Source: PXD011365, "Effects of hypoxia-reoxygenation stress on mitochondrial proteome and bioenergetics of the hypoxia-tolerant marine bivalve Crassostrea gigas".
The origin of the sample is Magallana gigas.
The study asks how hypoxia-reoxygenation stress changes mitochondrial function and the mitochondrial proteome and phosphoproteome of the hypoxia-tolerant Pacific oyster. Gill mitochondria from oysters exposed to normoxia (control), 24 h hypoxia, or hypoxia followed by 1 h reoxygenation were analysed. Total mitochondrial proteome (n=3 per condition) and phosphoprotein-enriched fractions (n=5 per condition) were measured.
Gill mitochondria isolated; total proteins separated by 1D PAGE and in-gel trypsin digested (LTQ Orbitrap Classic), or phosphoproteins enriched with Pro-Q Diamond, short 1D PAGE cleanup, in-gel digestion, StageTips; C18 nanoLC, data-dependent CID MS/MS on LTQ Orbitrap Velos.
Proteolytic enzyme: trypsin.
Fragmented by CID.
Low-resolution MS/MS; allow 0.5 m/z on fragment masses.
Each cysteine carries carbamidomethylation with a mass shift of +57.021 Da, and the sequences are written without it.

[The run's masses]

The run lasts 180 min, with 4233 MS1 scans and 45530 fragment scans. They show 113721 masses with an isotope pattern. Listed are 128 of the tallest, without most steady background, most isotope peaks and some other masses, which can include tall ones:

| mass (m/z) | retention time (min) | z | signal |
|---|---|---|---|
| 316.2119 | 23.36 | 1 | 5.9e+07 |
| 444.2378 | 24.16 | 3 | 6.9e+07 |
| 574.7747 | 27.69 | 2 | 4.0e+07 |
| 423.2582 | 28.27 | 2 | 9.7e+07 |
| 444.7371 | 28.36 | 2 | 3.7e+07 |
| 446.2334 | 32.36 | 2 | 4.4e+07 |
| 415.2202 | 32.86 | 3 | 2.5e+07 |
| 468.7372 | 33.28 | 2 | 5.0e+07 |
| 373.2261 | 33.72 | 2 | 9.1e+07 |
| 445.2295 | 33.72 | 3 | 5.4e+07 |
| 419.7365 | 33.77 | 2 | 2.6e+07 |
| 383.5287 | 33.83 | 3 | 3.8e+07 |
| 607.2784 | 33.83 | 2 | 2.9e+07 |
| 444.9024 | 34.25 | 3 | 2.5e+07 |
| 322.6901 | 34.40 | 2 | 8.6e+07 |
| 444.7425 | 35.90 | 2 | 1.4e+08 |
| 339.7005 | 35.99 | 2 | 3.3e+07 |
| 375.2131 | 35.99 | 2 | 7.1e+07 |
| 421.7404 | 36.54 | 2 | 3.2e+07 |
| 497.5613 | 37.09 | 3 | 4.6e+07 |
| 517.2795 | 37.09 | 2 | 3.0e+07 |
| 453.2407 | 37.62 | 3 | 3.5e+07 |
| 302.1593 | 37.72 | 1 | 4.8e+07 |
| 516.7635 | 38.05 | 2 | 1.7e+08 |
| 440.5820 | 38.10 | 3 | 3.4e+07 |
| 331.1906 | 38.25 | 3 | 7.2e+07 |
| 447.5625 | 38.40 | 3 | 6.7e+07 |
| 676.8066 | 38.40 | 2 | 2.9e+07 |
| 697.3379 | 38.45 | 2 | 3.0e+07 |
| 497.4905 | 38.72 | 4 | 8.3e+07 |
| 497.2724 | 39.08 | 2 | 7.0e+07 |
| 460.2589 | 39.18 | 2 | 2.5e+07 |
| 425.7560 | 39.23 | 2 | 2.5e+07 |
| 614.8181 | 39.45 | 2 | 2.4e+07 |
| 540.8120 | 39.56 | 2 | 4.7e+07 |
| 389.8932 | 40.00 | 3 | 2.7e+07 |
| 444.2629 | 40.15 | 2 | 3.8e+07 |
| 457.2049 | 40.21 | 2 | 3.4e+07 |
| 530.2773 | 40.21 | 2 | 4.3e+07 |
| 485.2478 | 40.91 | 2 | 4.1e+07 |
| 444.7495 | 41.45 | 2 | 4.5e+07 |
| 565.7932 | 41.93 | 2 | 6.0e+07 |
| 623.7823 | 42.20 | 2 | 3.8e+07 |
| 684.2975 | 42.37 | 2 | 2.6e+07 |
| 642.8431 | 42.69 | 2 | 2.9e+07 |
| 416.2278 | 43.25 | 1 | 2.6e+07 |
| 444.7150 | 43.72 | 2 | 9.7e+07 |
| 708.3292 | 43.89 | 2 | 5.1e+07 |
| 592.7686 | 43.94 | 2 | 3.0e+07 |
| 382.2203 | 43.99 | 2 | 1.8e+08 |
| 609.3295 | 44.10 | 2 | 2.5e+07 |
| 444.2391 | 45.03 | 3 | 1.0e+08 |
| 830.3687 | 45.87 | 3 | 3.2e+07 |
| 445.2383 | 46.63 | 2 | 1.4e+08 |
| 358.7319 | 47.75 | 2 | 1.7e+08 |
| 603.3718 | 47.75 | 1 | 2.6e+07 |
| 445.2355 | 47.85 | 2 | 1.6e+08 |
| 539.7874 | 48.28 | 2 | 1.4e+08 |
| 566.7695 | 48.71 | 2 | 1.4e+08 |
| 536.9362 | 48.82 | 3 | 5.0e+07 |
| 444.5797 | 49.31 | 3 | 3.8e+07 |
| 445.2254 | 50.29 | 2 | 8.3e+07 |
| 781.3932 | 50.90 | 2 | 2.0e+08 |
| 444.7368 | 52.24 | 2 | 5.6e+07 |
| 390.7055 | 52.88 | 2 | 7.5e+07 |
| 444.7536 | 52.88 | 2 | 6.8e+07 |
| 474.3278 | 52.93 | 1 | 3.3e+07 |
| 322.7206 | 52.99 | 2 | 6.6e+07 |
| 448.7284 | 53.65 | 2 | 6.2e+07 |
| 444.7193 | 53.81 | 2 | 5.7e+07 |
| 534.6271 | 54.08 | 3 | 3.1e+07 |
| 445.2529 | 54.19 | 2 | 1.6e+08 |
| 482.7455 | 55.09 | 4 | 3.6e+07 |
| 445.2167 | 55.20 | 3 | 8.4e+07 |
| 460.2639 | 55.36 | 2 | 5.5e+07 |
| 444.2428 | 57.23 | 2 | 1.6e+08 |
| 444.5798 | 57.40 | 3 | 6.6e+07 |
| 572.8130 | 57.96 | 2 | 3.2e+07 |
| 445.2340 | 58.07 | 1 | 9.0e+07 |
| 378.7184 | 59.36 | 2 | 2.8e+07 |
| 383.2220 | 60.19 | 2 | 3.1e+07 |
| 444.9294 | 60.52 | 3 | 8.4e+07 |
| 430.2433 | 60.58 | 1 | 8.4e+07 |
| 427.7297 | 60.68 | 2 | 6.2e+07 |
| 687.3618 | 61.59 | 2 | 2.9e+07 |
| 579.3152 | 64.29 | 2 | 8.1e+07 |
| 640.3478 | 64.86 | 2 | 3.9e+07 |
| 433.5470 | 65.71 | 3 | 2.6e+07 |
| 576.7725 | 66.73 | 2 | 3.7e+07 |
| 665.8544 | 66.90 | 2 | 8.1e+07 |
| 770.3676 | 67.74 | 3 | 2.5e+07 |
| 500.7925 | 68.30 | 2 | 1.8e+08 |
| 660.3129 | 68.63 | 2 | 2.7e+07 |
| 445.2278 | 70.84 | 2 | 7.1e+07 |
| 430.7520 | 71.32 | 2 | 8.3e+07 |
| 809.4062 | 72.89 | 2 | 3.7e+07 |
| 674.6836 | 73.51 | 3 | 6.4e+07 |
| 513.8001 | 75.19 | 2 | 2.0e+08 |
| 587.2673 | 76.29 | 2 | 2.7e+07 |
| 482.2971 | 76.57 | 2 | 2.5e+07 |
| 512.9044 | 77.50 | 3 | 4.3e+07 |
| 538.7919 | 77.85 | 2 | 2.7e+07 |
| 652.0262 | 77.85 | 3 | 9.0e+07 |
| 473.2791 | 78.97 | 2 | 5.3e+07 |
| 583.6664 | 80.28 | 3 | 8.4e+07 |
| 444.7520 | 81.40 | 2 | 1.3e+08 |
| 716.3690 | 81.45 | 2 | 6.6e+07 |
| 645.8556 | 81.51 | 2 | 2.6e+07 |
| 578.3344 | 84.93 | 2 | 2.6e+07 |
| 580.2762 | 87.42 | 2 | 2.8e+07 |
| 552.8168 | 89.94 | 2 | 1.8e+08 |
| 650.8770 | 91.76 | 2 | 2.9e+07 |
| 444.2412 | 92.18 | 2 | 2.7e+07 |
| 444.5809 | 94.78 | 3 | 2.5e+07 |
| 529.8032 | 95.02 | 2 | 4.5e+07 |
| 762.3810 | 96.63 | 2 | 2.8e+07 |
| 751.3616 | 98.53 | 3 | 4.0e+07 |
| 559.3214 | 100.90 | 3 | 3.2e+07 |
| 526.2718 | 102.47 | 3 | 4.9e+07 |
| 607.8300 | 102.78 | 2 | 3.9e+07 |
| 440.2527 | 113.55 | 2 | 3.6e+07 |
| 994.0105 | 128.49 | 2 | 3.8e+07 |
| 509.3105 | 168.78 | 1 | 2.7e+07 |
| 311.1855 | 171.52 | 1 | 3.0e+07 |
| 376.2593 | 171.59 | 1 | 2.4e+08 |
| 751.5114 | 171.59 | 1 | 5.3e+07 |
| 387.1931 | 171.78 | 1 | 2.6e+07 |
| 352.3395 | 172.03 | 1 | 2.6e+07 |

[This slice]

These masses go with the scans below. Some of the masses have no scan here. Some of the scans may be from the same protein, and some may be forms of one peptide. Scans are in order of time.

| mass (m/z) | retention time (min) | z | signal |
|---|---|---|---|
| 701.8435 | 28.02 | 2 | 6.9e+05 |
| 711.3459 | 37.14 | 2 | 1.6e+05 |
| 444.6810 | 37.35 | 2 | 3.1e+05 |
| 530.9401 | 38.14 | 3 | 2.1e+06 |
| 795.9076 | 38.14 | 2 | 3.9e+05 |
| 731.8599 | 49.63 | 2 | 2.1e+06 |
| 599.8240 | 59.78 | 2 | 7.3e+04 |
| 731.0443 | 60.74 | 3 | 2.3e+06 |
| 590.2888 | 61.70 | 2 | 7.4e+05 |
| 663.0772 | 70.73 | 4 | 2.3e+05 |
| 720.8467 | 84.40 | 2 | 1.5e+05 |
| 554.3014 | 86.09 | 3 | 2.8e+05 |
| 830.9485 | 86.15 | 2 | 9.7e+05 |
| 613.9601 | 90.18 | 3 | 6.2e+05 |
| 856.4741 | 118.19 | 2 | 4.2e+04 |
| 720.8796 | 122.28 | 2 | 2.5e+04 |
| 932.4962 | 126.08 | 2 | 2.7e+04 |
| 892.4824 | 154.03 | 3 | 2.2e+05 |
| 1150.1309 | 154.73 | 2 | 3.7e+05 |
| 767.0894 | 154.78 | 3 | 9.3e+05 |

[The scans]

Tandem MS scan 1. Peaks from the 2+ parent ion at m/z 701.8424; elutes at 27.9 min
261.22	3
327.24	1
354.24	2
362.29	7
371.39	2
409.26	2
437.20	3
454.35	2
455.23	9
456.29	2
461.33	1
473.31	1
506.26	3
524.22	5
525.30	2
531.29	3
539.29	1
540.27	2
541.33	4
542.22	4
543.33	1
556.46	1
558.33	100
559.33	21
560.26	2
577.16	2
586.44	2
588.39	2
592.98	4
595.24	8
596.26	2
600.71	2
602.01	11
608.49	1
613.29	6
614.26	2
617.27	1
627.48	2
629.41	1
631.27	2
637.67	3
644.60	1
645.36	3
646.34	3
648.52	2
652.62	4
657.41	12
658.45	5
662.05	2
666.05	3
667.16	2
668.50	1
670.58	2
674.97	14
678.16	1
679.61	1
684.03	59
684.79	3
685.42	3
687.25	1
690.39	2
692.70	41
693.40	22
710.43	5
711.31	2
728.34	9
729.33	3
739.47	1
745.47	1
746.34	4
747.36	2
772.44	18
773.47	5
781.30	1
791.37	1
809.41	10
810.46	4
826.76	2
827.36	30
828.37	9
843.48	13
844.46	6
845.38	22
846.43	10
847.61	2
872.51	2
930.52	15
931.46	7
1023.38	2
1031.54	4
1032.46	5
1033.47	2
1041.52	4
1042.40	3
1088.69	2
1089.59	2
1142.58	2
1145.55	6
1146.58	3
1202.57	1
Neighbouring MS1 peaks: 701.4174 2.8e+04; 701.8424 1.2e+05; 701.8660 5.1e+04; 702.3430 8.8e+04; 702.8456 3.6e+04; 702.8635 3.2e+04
Matched peaks: 558.33: y5 | 692.70: precursor-H2O^2 | 827.36: b10-H2O | 845.38: b10 | 559.33: y5 M+1 | 772.44: y7 | 930.52: y9 | 843.48: y8 | 657.41: y6 | 602.01: y13^2 | 846.43: b10 M+1 | 828.37: b10-H2O M+1 | 728.34: b9-H2O | 455.23: b6-H2O | 931.46: y9 M+1 | 362.29: y3 | 844.46: y8 M+1 | 1145.55: y12 | 613.29: b8-H2O | 658.45: y6 M+1 | 773.47: y7 M+1 | 542.22: b7-H2O | 1041.52: b12 | 746.34: b9 | 1031.54: y10 | 541.33: y5-NH3 | 729.33: b9-H2O M+1 | 1042.40: b12 M+1 | 1146.58: y12 M+1 | 261.22: y2 | 456.29: b6-H2O M+1 | 631.27: b8 | 540.27: y5-H2O | 614.26: b8-H2O M+1 | 354.24: b5-H2O | 747.36: b9 M+1 | 543.33: b7-H2O M+1
Match: EAGGGTSADVPVTNK
Reliability: 0.99
Source protein: Coronin (A0A8W8L221, Magallana gigas)

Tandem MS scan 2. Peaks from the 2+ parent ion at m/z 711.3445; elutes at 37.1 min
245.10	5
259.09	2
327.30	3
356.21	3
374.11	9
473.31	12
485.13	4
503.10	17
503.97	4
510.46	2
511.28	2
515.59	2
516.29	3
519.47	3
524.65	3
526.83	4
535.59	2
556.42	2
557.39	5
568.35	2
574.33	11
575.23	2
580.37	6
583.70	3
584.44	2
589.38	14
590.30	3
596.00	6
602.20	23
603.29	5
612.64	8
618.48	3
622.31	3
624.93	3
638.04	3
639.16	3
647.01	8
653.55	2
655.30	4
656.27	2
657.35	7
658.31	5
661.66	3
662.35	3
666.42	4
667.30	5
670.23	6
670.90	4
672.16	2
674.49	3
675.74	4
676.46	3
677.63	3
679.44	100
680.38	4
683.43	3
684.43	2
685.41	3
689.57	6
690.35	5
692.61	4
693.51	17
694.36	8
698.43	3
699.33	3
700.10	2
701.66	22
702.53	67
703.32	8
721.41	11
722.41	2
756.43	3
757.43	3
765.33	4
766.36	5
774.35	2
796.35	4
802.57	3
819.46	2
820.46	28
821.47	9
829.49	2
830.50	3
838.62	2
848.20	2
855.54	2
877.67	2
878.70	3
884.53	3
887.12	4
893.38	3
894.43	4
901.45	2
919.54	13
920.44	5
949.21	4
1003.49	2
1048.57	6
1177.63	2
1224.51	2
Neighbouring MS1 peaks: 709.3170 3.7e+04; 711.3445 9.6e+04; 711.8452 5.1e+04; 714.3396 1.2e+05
Matched peaks: 702.53: precursor-H2O^2 | 820.46: y7 | 602.20: b5 | 503.10: b4 | 589.38: y10^2 | 919.54: y8 | 473.31: y4 | 721.41: y6 | 574.33: y5 | 374.11: b3 | 821.47: y7 M+1 | 647.01: y11^2 | 1048.57: y9 | 920.44: y8 M+1 | 245.10: b2 | 603.29: b5 M+1 | 503.97: b4 M+1 | 485.13: b4-H2O | 722.41: y6 M+1 | 1177.63: y10 | 575.23: y5 M+1
Match: (ac)-SDEEVVM(ox)TPTKK
Reliability: 0.99
Source protein: Uncharacterized protein (CGI_10028468, K1S2Y0, Magallana gigas)

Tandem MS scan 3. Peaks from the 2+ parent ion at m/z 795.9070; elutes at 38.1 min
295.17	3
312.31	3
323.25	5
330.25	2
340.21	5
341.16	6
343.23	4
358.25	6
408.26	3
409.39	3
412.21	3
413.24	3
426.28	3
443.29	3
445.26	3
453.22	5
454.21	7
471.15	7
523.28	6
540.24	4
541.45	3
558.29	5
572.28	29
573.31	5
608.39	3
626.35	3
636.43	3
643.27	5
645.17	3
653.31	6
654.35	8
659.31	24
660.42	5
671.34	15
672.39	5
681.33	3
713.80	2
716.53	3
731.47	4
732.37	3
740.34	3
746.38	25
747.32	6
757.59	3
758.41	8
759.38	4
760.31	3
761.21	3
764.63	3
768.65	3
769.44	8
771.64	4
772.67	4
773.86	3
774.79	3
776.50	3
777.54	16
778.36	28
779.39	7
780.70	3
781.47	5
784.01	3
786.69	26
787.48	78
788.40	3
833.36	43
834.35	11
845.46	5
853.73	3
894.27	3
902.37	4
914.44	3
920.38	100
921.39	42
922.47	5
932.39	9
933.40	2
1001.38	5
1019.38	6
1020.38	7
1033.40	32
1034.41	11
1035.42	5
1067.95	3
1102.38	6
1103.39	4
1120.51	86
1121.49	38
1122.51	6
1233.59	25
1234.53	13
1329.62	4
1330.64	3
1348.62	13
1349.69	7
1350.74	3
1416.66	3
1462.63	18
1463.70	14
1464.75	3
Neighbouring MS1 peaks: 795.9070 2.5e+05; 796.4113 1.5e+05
Matched peaks: 920.38: y9 | 1120.51: y11 | 833.36: y8 | 921.39: y9 M+1 | 1121.49: y11 M+1 | 1033.40: y10 | 572.28: y5 | 786.69: precursor-H2O^2 | 746.38: y7 | 1233.59: y12 | 659.31: y6 | 1462.63: y14 | 671.34: b6 | 1463.70: y14 M+1 | 1348.62: y13 | 1234.53: y12 M+1 | 834.35: y8 M+1 | 1034.41: y10 M+1 | 932.39: b9 | 654.35: b6-NH3 | 758.41: b7 | 1349.69: y13 M+1 | 471.15: b4 | 454.21: b4-NH3 | 358.25: b3 | 653.31: b6-H2O | 1019.38: b10 | 341.16: b3-NH3 | 747.32: y7 M+1 | 573.31: y5 M+1 | 558.29: b5 | 672.39: b6 M+1 | 660.42: y6 M+1 | 1001.38: b10-H2O | 453.22: b4-H2O | 845.46: b8 | 340.21: b3-H2O | 643.27: a6 | 540.24: b5-H2O | 759.38: b7 M+1 | 902.37: y9-H2O | 343.23: y3-H2O | 1329.62: b13 | 443.29: a4 | 914.44: b9-H2O | 1416.66: b14 | 740.34: b7-H2O | 933.40: b9 M+1
Match: KNDISISSSSPNVSR
Reliability: 0.99
Source protein: Na(+)/H(+) exchange regulatory cofactor NHE-RF1 (CGI_10018985, K1RDG2, Magallana gigas)

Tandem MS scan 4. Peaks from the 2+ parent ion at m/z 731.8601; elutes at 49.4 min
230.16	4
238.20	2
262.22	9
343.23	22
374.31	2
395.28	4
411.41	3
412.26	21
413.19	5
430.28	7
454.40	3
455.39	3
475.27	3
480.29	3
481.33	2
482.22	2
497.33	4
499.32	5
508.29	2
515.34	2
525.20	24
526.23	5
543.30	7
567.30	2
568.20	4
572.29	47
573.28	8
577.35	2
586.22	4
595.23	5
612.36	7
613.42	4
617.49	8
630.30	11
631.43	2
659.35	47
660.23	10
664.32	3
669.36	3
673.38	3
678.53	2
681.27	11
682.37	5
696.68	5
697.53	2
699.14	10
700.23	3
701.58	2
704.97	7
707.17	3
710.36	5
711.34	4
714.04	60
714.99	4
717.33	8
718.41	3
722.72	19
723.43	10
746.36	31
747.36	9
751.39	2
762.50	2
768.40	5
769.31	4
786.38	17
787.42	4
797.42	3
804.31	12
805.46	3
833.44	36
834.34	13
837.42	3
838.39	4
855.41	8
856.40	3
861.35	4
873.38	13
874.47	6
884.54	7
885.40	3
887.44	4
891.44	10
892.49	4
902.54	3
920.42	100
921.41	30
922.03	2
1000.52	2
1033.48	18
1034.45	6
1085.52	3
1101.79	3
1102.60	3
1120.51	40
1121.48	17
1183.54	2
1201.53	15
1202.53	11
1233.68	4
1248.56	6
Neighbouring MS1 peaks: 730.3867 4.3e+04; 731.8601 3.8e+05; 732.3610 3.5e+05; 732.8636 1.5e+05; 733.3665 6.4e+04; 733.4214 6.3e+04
Relative to scan 3, this peptide measures about 128.09 Da lighter. The peaks in common include that scan's y5, y6, y7, y8, y9, y10, y11 and y12. Shifted by that mass: that scan's b3 to 230.16 (b2 here), b5 to 430.28 (b4 here), b6 to 543.30 (b5 here), b7 to 630.30 (b6 here), b8 to 717.33 (b7 here).
Matched peaks: 920.42: y9 | 572.29: y5 | 659.35: y6 | 1120.51: y11 | 833.44: y8 | 746.36: y7 | 921.41: y9 M+1 | 525.20: b5-H2O | 343.23: b3 or y3-H2O | 412.26: b4-H2O | 722.72: precursor-H2O^2 | 1033.48: y10 | 786.38: b8-H2O | 1121.48: y11 M+1 | 1201.53: b12 | 873.38: b9-H2O | 834.34: y8 M+1 | 804.31: b8 | 1202.53: b12 M+1 | 630.30: b6 | 891.44: b9 | 660.23: y6 M+1 | 747.36: y7 M+1 | 262.22: y2 | 717.33: b7 | 573.28: y5 M+1 | 430.28: b4 | 612.36: b6-H2O | 543.30: b5 | 874.47: b9-H2O M+1 | 1034.45: y10 M+1 | 892.49: b9 M+1 | 230.16: b2 | 1233.68: y12 | 613.42: b6-H2O M+1 | 718.41: b7 M+1 | 805.46: b8 M+1 | 475.27: y4 | 1085.52: b11-NH3 | 515.34: a5 | 1183.54: b12-H2O | 631.43: b6 M+1
Match: NDISISSSSPNVSR
Reliability: 0.99
Source protein: Na(+)/H(+) exchange regulatory cofactor NHE-RF1 (CGI_10018985, K1RDG2, Magallana gigas)

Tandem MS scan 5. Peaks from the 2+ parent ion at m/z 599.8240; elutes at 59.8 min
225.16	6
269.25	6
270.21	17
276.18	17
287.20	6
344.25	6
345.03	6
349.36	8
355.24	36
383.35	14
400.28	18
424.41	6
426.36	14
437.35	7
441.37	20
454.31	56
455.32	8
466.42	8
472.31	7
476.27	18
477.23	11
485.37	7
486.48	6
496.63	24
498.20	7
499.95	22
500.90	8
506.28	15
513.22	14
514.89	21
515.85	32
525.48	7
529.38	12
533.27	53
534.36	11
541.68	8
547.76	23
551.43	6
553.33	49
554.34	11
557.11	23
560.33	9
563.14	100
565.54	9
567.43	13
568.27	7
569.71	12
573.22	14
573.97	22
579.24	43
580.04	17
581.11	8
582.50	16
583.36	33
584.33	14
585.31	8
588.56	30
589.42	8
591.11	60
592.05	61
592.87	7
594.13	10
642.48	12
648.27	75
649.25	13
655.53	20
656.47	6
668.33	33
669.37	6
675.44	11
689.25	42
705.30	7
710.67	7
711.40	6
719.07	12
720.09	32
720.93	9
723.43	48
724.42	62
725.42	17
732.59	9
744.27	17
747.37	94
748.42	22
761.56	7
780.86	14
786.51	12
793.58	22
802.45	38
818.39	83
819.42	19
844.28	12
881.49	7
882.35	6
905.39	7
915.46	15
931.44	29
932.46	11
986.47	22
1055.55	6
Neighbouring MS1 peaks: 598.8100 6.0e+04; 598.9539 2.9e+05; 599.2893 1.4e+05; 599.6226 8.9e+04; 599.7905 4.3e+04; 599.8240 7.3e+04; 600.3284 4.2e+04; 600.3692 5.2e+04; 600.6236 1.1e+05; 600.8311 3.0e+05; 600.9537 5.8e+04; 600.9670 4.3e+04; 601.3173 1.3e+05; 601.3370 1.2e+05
Matched peaks: -
Match: no confident match

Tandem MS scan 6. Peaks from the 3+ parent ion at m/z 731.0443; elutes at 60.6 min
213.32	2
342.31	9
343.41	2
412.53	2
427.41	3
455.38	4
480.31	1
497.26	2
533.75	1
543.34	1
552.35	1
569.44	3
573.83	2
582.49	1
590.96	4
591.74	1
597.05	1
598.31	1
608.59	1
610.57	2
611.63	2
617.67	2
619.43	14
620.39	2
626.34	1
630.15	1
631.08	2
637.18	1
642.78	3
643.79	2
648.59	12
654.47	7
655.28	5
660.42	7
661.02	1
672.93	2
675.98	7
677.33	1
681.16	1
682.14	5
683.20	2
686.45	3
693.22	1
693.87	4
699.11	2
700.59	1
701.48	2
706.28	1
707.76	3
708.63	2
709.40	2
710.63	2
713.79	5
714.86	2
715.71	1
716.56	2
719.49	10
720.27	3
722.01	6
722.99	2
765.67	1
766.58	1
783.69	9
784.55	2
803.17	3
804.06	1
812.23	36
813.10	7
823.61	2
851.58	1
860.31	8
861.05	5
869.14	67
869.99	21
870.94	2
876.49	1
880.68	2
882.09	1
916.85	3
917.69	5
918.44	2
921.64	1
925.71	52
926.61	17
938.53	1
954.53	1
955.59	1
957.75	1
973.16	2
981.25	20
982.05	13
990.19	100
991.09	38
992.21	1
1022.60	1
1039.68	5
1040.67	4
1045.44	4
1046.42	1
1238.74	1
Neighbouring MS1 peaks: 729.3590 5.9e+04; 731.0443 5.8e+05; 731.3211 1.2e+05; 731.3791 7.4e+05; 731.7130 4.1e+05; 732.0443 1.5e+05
Matched peaks: 990.19: y18^2 | 869.14: y16^2 | 925.71: y17^2 | 812.23: y15^2 | 619.43: y11^2 | 342.31: b3 | 783.69: y14^2 | 860.31: y16-H2O^2 or y16-NH3^2 | 1039.68: y19^2 | 590.96: y10^2 | 455.38: b4 | 569.44: b5 | 686.45: y6
Match: IVEINGTNIGNENHQQVVGR
Reliability: 0.99
Source protein: Na(+)/H(+) exchange regulatory cofactor NHE-RF1 (CGI_10018985, K1RDG2, Magallana gigas)

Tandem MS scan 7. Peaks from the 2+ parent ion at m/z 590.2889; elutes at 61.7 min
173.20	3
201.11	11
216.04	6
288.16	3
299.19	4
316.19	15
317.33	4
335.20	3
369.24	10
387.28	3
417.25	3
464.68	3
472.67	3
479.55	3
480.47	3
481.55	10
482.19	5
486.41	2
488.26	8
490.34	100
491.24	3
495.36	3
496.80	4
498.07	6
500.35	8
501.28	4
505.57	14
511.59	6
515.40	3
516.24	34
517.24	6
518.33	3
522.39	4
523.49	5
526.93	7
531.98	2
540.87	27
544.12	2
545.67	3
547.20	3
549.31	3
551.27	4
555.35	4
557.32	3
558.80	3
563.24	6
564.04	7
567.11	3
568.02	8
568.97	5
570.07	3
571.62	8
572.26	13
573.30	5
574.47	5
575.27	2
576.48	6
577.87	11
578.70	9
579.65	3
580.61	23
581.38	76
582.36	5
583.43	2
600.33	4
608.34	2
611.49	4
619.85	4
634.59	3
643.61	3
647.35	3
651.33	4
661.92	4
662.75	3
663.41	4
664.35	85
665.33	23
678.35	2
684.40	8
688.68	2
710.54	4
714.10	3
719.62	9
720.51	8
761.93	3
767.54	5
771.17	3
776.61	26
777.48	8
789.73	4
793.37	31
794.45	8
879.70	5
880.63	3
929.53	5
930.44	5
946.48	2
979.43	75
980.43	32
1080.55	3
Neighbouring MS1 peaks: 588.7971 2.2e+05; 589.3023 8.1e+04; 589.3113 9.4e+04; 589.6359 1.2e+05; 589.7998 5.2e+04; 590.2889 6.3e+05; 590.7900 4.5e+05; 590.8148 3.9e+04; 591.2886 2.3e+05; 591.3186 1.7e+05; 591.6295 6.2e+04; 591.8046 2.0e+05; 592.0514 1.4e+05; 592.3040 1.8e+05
Matched peaks: 490.34: y8^2 | 664.35: y6 | 581.38: precursor-H2O^2 | 979.43: y8 | 516.24: b4 | 980.43: y8 M+1 | 793.37: y7 | 540.87: y9^2 | 665.33: y6 M+1 | 201.11: b2 | 369.24: b3-H2O | 794.45: y7 M+1 | 488.26: a4 | 517.24: b4 M+1 | 387.28: b3 | 1080.55: y9 | 549.31: y5-H2O | 173.20: a2 | 335.20: y3 | 946.48: b8
Match: VTWEPTMTSK
Reliability: 0.99
Source protein: Coronin (A0A8W8L221, Magallana gigas)

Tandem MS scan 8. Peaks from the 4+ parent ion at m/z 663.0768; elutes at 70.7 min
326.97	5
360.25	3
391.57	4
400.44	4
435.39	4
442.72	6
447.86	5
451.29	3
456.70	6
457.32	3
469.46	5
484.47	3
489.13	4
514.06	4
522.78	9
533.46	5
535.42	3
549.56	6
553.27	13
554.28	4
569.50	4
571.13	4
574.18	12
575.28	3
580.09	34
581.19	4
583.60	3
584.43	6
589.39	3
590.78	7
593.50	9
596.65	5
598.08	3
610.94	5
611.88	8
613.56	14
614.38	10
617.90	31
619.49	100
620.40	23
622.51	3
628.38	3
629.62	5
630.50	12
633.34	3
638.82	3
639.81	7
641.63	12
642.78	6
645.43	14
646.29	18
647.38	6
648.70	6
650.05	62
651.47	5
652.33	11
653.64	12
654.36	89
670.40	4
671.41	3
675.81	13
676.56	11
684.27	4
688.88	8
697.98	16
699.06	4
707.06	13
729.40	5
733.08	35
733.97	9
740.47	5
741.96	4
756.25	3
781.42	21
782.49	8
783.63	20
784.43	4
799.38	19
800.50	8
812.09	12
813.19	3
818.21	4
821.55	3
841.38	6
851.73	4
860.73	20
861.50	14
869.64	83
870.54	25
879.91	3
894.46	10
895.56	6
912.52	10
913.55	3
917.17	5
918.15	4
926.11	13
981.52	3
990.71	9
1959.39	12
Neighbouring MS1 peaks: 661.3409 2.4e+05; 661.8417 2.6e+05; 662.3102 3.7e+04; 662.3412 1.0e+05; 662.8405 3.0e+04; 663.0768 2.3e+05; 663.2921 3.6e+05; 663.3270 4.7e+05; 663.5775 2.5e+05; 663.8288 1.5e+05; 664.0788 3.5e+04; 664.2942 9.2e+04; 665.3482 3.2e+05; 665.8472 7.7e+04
Relative to scan 6, this peptide measures about 458.17 Da heavier. The peaks in common include scan 6's y10^2, y11^2, y15^2, y16^2 and y17^2.
Matched peaks: 619.49: y11^2 | 869.64: y16^2 | 650.05: b12^2 | 733.08: y13^2 | 580.09: y16^3 | 617.90: y17^3 | 781.42: b7-H2O | 799.38: b7 | 697.98: b13-H2O^2 or b19^3 | 926.11: y17^2 | 707.06: b13^2 | 553.27: b5-H2O | 675.81: y12^2 | 812.09: y15^2 | 652.33: b6-H2O | 894.46: b8-H2O | 912.52: b8 | 990.71: y18^2 | 522.78: y14^3 | 593.50: b11^2 | 782.49: b7-H2O M+1 | 800.50: b7 M+1 | 590.78: y10^2 | 456.70: b8^2 | 895.56: b8-H2O M+1 | 469.46: y8^2 | 670.40: b6 | 571.13: b5 | 400.44: b7^2 | 913.55: b8 M+1
Match: EGDRIVEIN(deam)GTNIGNENHQQVVGR
Reliability: 0.90
Close rivals: EGDRIVEINGTN(deam)IGNENHQQVVGR (0.05)
Source protein: Na(+)/H(+) exchange regulatory cofactor NHE-RF1 (CGI_10018985, K1RDG2, Magallana gigas)

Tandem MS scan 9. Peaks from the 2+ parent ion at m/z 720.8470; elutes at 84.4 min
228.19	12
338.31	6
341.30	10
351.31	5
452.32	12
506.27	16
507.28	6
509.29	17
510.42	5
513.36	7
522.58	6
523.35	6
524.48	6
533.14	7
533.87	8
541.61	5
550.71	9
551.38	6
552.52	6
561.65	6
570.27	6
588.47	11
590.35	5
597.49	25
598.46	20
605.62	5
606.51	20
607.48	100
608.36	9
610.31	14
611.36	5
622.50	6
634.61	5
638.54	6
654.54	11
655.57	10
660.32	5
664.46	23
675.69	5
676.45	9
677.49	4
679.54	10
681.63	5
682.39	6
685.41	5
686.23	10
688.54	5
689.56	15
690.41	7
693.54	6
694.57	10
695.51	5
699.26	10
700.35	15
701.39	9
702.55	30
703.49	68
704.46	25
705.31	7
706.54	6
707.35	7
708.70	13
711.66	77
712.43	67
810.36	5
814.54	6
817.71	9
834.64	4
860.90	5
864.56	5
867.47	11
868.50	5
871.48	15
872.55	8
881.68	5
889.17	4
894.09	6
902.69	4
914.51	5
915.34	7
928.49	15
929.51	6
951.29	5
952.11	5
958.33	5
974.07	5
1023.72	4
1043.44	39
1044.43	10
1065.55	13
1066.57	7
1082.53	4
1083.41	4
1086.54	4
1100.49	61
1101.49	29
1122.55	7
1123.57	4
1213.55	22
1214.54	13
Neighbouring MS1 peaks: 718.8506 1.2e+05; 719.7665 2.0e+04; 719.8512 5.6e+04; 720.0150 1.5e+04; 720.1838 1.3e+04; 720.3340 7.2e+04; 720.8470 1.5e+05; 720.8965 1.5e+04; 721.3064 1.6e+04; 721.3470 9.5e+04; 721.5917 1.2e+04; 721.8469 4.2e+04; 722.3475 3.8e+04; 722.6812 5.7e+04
Matched peaks: 607.48: y11^2 | 711.66: precursor-H2O^2 | 1100.49: y10 | 1043.44: y9 | 1101.49: y10 M+1 | 664.46: y12^2 | 1213.55: y11 | 509.29: y4 | 928.49: y8 | 871.48: y7 | 700.35: b7-NH3 | 610.31: y5 | 1214.54: y11 M+1 | 452.32: y3 | 228.19: b2 | 341.30: b3 | 1044.43: y9 M+1 | 550.71: y10^2 | 872.55: y7 M+1 | 707.35: y6-NH3 | 513.36: b5 | 929.51: y8 M+1 | 570.27: b6 | 338.31: y2 | 611.36: y5 M+1 | 510.42: y4 M+1 | 914.51: b9-H2O | 1086.54: b11-NH3 | 1082.53: y10-H2O
Match: INLGN(deam)GFNTGNYR
Reliability: 0.99
Source protein: C1q domain-containing protein (A0A8W8JG55, Magallana gigas)

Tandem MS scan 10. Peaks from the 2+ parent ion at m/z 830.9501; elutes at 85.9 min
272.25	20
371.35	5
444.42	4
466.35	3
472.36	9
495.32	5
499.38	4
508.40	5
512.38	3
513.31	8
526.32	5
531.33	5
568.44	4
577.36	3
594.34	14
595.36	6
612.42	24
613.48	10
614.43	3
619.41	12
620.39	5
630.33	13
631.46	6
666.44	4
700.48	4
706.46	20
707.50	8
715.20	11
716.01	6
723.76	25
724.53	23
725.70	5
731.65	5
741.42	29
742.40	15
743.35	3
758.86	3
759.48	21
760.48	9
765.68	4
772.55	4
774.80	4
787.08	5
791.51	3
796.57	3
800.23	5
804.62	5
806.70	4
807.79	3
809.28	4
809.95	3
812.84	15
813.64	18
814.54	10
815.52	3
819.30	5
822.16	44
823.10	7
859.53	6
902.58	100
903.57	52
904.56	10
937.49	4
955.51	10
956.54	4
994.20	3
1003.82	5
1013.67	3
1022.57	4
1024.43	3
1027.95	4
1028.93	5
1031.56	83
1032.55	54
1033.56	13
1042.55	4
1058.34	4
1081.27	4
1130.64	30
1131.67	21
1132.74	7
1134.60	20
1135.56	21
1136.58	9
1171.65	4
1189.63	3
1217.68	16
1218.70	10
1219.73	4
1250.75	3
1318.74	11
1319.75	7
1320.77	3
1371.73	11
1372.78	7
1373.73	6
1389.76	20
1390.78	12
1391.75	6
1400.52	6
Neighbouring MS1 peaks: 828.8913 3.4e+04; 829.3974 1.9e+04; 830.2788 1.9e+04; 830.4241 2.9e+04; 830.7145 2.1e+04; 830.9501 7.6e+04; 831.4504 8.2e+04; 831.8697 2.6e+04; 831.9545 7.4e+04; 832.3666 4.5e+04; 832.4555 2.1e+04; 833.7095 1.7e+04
Matched peaks: 902.58: y8 | 1031.56: y9 | 1032.55: y9 M+1 | 903.57: y8 M+1 | 822.16: precursor-H2O^2 | 1130.64: y10 | 741.42: b7-H2O | 612.42: b6-H2O | 1131.67: y10 M+1 | 759.48: b7 | 1389.76: b13 | 706.46: y6 | 272.25: y2 | 1217.68: y11 | 630.33: b6 | 619.41: y5 | 1390.78: b13 M+1 | 1371.73: b13-H2O | 1318.74: y12 | 1218.70: y11 M+1 | 613.48: b6-H2O M+1 | 955.51: b9 | 760.48: b7 M+1 | 472.36: y4 | 513.31: b5-H2O | 707.50: y6 M+1 | 1319.75: y12 M+1 | 631.46: b6 M+1 | 371.35: y3 | 620.39: y5 M+1 | 531.33: b5 | 937.49: b9-H2O | 956.54: b9 M+1 | 1042.55: b10 | 444.42: b4 | 1171.65: b11-H2O | 1013.67: y9-H2O | 1189.63: b11
Match: LTQTSVEPVSFTVPR
Reliability: 0.99
Source protein: Coronin (A0A8W8L221, Magallana gigas)

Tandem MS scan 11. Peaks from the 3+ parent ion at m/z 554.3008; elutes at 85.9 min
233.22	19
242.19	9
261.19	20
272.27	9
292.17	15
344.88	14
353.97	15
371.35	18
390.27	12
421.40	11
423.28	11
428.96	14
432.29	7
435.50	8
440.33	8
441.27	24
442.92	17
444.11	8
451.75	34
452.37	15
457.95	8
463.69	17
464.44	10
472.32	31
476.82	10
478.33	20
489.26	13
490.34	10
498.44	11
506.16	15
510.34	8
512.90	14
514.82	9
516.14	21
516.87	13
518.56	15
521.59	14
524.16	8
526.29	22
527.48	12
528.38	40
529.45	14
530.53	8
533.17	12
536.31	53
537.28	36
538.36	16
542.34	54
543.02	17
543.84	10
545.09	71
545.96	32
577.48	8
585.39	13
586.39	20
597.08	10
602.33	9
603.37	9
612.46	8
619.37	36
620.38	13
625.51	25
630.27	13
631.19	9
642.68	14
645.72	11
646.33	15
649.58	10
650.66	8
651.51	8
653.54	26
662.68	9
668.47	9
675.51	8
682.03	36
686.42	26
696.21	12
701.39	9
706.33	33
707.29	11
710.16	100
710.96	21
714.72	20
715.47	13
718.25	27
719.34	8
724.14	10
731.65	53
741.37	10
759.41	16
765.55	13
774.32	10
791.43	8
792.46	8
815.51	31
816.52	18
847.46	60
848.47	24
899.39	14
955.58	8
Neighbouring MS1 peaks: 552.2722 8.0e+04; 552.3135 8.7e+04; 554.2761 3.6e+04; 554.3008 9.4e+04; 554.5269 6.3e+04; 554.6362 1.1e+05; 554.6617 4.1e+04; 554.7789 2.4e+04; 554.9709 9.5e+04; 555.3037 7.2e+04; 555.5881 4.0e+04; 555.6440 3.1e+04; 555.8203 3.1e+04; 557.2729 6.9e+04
The same neutral mass as scan 10, in a different charge state and at about the same time. Shared peaks include that scan's b6, b7, b9, y2, y4, y5 and y6.
Matched peaks: 619.37: y5 | 451.75: y8^2 | 706.33: y6 | 472.32: y4 | 478.33: b9^2 | 371.35: y3 or b7-H2O^2 | 759.41: b7 | 428.96: b8^2 | 630.27: b6 | 620.38: y5 M+1 | 707.29: y6 M+1 | 724.14: y13^2 | 272.27: y2 | 955.58: b9 | 612.46: b6-H2O
Match: LTQTSVEPVSFTVPR
Reliability: 0.99
Source protein: Coronin (A0A8W8L221, Magallana gigas)

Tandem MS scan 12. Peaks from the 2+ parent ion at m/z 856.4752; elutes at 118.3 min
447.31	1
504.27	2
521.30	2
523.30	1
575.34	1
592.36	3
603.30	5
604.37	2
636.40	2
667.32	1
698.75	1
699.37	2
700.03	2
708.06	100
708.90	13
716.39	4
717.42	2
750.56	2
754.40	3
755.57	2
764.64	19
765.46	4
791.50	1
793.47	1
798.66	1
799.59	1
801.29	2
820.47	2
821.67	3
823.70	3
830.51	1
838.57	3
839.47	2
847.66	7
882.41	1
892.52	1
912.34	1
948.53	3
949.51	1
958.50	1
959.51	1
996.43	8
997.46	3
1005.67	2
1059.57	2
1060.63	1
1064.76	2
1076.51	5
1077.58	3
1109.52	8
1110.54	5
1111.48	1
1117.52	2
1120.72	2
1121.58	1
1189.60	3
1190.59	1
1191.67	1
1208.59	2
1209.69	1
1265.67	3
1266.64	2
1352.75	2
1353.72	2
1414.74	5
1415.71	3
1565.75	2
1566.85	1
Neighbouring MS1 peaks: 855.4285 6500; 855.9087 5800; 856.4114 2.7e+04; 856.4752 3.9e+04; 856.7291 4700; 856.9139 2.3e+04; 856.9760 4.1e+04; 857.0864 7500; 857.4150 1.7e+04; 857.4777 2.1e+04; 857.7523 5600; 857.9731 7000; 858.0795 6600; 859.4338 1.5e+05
Matched peaks: 708.06: y12^2 | 764.64: y13^2 | 847.66: precursor-H2O^2 | 1076.51: y9 | 1414.74: y12 | 1415.71: y12 M+1 | 592.36: y5 | 1077.58: y9 M+1 | 948.53: y8 | 1189.60: y10 | 636.40: b6 | 1120.72: b10 | 521.30: y4 | 1190.59: y10 M+1 | 949.51: y8 M+1 | 1121.58: b10 M+1
Match: LALPQIQQIDATLCK
Reliability: 0.99
Source protein: Protein phosphatase 1 regulatory subunit 7 (CGI_10003556, K1PYQ1, Magallana gigas)

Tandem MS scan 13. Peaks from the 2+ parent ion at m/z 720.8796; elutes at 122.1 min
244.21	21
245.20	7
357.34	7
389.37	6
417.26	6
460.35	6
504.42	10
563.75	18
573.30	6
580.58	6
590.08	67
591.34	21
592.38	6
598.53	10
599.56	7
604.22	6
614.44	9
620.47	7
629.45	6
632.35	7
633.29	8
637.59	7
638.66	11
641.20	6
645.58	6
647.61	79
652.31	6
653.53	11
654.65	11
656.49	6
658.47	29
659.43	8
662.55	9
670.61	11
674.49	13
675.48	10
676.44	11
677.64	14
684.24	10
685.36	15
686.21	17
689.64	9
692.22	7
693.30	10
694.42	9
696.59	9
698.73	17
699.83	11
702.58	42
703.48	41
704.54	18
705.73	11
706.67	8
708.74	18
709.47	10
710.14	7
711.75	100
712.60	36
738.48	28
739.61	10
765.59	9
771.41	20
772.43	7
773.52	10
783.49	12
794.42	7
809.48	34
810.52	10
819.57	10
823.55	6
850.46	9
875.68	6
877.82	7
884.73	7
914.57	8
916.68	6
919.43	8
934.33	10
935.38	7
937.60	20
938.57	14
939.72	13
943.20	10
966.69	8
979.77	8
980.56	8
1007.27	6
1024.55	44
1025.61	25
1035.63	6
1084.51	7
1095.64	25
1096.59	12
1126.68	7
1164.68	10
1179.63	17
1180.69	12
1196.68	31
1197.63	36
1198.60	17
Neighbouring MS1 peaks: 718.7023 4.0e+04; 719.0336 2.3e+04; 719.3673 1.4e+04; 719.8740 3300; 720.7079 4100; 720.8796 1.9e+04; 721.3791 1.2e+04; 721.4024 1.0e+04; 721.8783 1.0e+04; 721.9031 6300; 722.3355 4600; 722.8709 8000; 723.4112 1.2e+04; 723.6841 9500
Matched peaks: 711.75: precursor-H2O^2 | 647.61: y12^2 | 590.08: y11-H2O^2 | 1024.55: y9 | 1197.63: b11 | 809.48: y7 | 1196.68: y11 | 738.48: y6 | 1095.64: y10 | 1025.61: y9 M+1 | 244.21: y2 | 591.34: y5 | 937.60: y8 | 1198.60: b11 M+1 | 1179.63: b11-H2O or y11-NH3 | 685.36: b7-H2O | 938.57: y8 M+1 | 1096.59: y10 M+1 | 504.42: y4 or b5 | 739.61: y6 M+1 | 810.52: y7 M+1 | 850.46: b8 | 632.35: b6 | 245.20: b2 | 357.34: y3 | 1084.51: b10 | 592.38: y5 M+1 | 417.26: b4 | 389.37: a4 | 573.30: y5-H2O
Match: FPTASQAFSFLPK
Reliability: 0.99
Source protein: Coronin (A0A8W8L221, Magallana gigas)

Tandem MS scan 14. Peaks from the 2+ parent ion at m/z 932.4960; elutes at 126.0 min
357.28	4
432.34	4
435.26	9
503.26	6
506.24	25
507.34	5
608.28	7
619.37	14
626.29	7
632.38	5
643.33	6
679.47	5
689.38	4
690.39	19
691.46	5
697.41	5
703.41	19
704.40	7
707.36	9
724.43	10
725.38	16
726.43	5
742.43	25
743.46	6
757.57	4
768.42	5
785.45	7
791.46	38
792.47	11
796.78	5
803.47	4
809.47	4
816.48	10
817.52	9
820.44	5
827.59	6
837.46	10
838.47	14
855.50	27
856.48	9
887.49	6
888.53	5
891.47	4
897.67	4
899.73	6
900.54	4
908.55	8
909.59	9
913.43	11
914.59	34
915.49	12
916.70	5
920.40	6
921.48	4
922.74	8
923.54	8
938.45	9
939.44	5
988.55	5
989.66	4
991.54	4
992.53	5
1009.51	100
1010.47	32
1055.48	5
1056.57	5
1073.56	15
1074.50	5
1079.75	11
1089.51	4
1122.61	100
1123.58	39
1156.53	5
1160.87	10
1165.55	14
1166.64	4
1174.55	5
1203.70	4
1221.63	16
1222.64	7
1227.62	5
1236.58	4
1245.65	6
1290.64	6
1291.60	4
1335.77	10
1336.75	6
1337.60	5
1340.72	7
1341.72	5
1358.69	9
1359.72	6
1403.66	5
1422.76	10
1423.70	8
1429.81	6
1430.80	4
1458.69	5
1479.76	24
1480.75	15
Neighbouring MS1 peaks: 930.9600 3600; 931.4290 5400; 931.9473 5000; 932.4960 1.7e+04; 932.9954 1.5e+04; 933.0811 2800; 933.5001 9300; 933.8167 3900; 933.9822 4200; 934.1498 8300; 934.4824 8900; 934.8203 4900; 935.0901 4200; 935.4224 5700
Matched peaks: 1009.51: y10 | 1122.61: y11 | 1123.58: y11 M+1 | 791.46: y8 | 1010.47: y10 M+1 | 855.50: b9 | 506.24: y5 | 742.43: b8 | 1479.76: y15 | 690.39: y7 | 725.38: b8-NH3 | 1221.63: y12 | 1480.75: y15 M+1 | 1073.56: b11 | 838.47: b9-NH3 | 619.37: y6 | 792.47: y8 M+1 | 1422.76: y14 | 724.43: b8-H2O | 1335.77: y13 | 837.46: b9-H2O | 938.45: y9 | 435.26: y4 | 856.48: b9 M+1 | 1358.69: b14 | 1423.70: y14 M+1 | 908.55: b10-H2O | 1222.64: y12 M+1 | 626.29: b7-NH3 | 1340.72: b14-H2O | 920.40: y9-H2O | 743.46: b8 M+1 | 1429.81: b15 | 1245.65: b13 | 1359.72: b14 M+1 | 643.33: b7 | 1336.75: y13 M+1 | 1055.48: b11-H2O | 1174.55: b12 | 507.34: y5 M+1 | 1156.53: b12-H2O | 691.46: y7 M+1 | 992.53: y10-NH3 | 939.44: y9 M+1 | 726.43: b8-NH3 M+1 | 1074.50: b11 M+1 | 1227.62: b13-H2O | 1203.70: y12-H2O | 357.28: a4 | 991.54: y10-H2O | 1430.80: b15 M+1
Match: VGDIGSNVIAFTAIASNSK
Reliability: 0.99
Source protein: C1q domain-containing protein (A0A8W8JG55, Magallana gigas)

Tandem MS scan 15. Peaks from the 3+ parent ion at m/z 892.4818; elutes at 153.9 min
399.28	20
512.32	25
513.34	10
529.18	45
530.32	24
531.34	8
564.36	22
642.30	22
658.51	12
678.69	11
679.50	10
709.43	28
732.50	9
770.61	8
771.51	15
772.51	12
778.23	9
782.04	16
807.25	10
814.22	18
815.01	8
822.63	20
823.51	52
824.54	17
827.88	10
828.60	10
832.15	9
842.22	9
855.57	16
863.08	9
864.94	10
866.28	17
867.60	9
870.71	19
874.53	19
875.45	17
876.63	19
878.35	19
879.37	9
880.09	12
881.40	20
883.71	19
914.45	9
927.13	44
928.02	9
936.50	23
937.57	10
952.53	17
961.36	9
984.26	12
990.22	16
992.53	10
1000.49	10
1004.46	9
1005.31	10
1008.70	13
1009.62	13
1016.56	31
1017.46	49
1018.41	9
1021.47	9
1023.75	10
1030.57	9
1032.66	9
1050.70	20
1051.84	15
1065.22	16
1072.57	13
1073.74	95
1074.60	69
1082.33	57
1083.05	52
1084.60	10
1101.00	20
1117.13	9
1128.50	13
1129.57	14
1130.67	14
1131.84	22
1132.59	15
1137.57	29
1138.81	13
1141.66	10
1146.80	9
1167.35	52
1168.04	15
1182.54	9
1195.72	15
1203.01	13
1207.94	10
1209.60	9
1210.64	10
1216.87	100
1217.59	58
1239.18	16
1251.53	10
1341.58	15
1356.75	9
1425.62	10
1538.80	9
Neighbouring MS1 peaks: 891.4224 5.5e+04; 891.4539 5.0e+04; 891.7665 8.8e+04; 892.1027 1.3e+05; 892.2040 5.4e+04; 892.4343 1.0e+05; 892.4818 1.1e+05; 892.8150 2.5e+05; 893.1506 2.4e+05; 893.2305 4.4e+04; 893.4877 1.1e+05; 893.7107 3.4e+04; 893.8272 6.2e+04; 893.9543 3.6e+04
Matched peaks: 1216.87: b22^2 | 823.51: y8 | 1083.05: y20^2 | 1167.35: b21^2 | 927.13: b16^2 | 1137.57: y11 | 709.43: y7 | 512.32: b4 | 936.50: y9 | 1131.84: b20^2 | 399.28: b3 | 1050.70: y10 | 870.71: b15^2 | 824.54: y8 M+1 | 1051.84: y10 M+1 | 1195.72: y22^2 | 984.26: b17^2 | 937.57: y9 M+1 | 1425.62: b12 | 513.34: y5 | 1538.80: b13 | 1032.66: b18^2 or y10-H2O | 1209.60: b10
Match: VWLLPEEDNLSELSNLNPVVAVPK
Reliability: 0.99
Source protein: Coronin (A0A8W8L221, Magallana gigas)

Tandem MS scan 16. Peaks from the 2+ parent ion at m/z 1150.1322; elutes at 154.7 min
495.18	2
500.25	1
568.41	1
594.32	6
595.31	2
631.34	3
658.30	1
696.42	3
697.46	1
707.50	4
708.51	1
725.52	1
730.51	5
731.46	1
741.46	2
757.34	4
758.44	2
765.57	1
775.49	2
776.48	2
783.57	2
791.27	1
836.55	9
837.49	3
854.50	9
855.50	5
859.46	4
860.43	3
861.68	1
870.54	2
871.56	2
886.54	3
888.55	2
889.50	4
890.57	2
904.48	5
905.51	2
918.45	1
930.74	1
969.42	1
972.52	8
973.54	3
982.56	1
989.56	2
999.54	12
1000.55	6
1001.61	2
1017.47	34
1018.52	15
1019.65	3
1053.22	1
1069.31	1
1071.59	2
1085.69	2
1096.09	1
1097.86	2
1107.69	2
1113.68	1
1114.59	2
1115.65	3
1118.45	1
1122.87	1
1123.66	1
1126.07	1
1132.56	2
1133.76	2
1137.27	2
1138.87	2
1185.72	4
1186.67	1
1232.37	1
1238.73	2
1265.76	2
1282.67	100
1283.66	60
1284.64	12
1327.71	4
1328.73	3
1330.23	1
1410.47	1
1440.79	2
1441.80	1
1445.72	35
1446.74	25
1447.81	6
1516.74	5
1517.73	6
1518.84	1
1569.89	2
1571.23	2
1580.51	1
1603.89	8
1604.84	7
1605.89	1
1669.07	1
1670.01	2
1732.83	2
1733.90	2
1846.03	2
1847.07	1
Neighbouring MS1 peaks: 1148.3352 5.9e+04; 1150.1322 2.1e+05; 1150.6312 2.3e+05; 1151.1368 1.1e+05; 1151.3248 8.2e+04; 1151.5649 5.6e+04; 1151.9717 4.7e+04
Matched peaks: 1282.67: y11 | 1283.66: y11 M+1 | 1445.72: y12 | 1017.47: b9 | 1446.74: y12 M+1 | 1018.52: b9 M+1 | 999.54: b9-H2O | 836.55: b8-H2O | 854.50: b8 | 972.52: y8 | 1603.89: y14 | 1604.84: y14 M+1 | 1516.74: y13 | 730.51: y6 | 855.50: b8 M+1 | 859.46: y7 | 1185.72: y10 | 1327.71: b12 | 696.42: b6 | 973.54: y8 M+1 | 860.43: y7 M+1 | 631.34: y5 | 1328.73: b12 M+1 | 1569.89: b14 | 697.46: b6 M+1 | 1186.67: y10 M+1 | 731.46: y6 M+1
Match: ILQVLESAYPNVLEVEDLVR
Reliability: 0.99
Source protein: Uncharacterized protein (CGI_10028468, K1S2Y0, Magallana gigas)

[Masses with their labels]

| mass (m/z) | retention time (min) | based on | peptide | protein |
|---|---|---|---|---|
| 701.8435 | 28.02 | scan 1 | EAGGGTSADVPVTNK | Coronin (A0A8W8L221) |
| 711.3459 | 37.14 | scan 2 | (ac)-SDEEVVM(ox)TPTKK | Uncharacterized protein (K1S2Y0) |
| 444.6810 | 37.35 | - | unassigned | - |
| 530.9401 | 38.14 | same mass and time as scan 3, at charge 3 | KNDISISSSSPNVSR | Na(+)/H(+) exchange regulatory cofactor NHE-RF1 (K1RDG2) |
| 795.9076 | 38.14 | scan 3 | KNDISISSSSPNVSR | Na(+)/H(+) exchange regulatory cofactor NHE-RF1 (K1RDG2) |
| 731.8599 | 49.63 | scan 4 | NDISISSSSPNVSR | Na(+)/H(+) exchange regulatory cofactor NHE-RF1 (K1RDG2) |
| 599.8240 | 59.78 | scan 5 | unassigned | - |
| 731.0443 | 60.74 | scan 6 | IVEINGTNIGNENHQQVVGR | Na(+)/H(+) exchange regulatory cofactor NHE-RF1 (K1RDG2) |
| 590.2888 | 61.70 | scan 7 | VTWEPTMTSK | Coronin (A0A8W8L221) |
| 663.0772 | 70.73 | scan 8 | EGDRIVEIN(deam)GTNIGNENHQQVVGR (site uncertain) | Na(+)/H(+) exchange regulatory cofactor NHE-RF1 (K1RDG2) |
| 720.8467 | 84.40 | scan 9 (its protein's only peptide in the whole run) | INLGN(deam)GFNTGNYR | C1q domain-containing protein (A0A8W8JG55) (rests on one peptide) |
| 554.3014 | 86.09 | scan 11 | LTQTSVEPVSFTVPR | Coronin (A0A8W8L221) |
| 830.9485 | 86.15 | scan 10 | LTQTSVEPVSFTVPR | Coronin (A0A8W8L221) |
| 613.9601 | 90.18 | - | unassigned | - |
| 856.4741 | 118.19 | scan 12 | LALPQIQQIDATLCK | Protein phosphatase 1 regulatory subunit 7 (K1PYQ1) |
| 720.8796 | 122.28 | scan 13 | FPTASQAFSFLPK | Coronin (A0A8W8L221) |
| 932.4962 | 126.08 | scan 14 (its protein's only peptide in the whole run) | VGDIGSNVIAFTAIASNSK | C1q domain-containing protein (A0A8W8JG55) (rests on one peptide) |
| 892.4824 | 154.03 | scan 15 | VWLLPEEDNLSELSNLNPVVAVPK | Coronin (A0A8W8L221) |
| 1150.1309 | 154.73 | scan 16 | ILQVLESAYPNVLEVEDLVR | Uncharacterized protein (K1S2Y0) |
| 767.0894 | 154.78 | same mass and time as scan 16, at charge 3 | ILQVLESAYPNVLEVEDLVR | Uncharacterized protein (K1S2Y0) |

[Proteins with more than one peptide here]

- Scans 1, 7, 10, 11, 13 and 15: 5 peptides of Coronin (A0A8W8L221, Magallana gigas). These scans cover residues 124-147, 430-444, 824-836, 852-866 and 882-891 of its 975 residues.
- Scans 2 and 16: 2 peptides of Uncharacterized protein (CGI_10028468, K1S2Y0, Magallana gigas). These scans cover residues 45-56 and 219-238 of its 617 residues.
- Scans 3, 4, 6 and 8: 4 peptides of Na(+)/H(+) exchange regulatory cofactor NHE-RF1 (CGI_10018985, K1RDG2, Magallana gigas). These scans cover residues 51-74 and 301-315 of its 413 residues.
- Scans 9 and 14: 2 peptides of C1q domain-containing protein (A0A8W8JG55, Magallana gigas). These scans cover residues 49-67 and 82-94 of its 177 residues.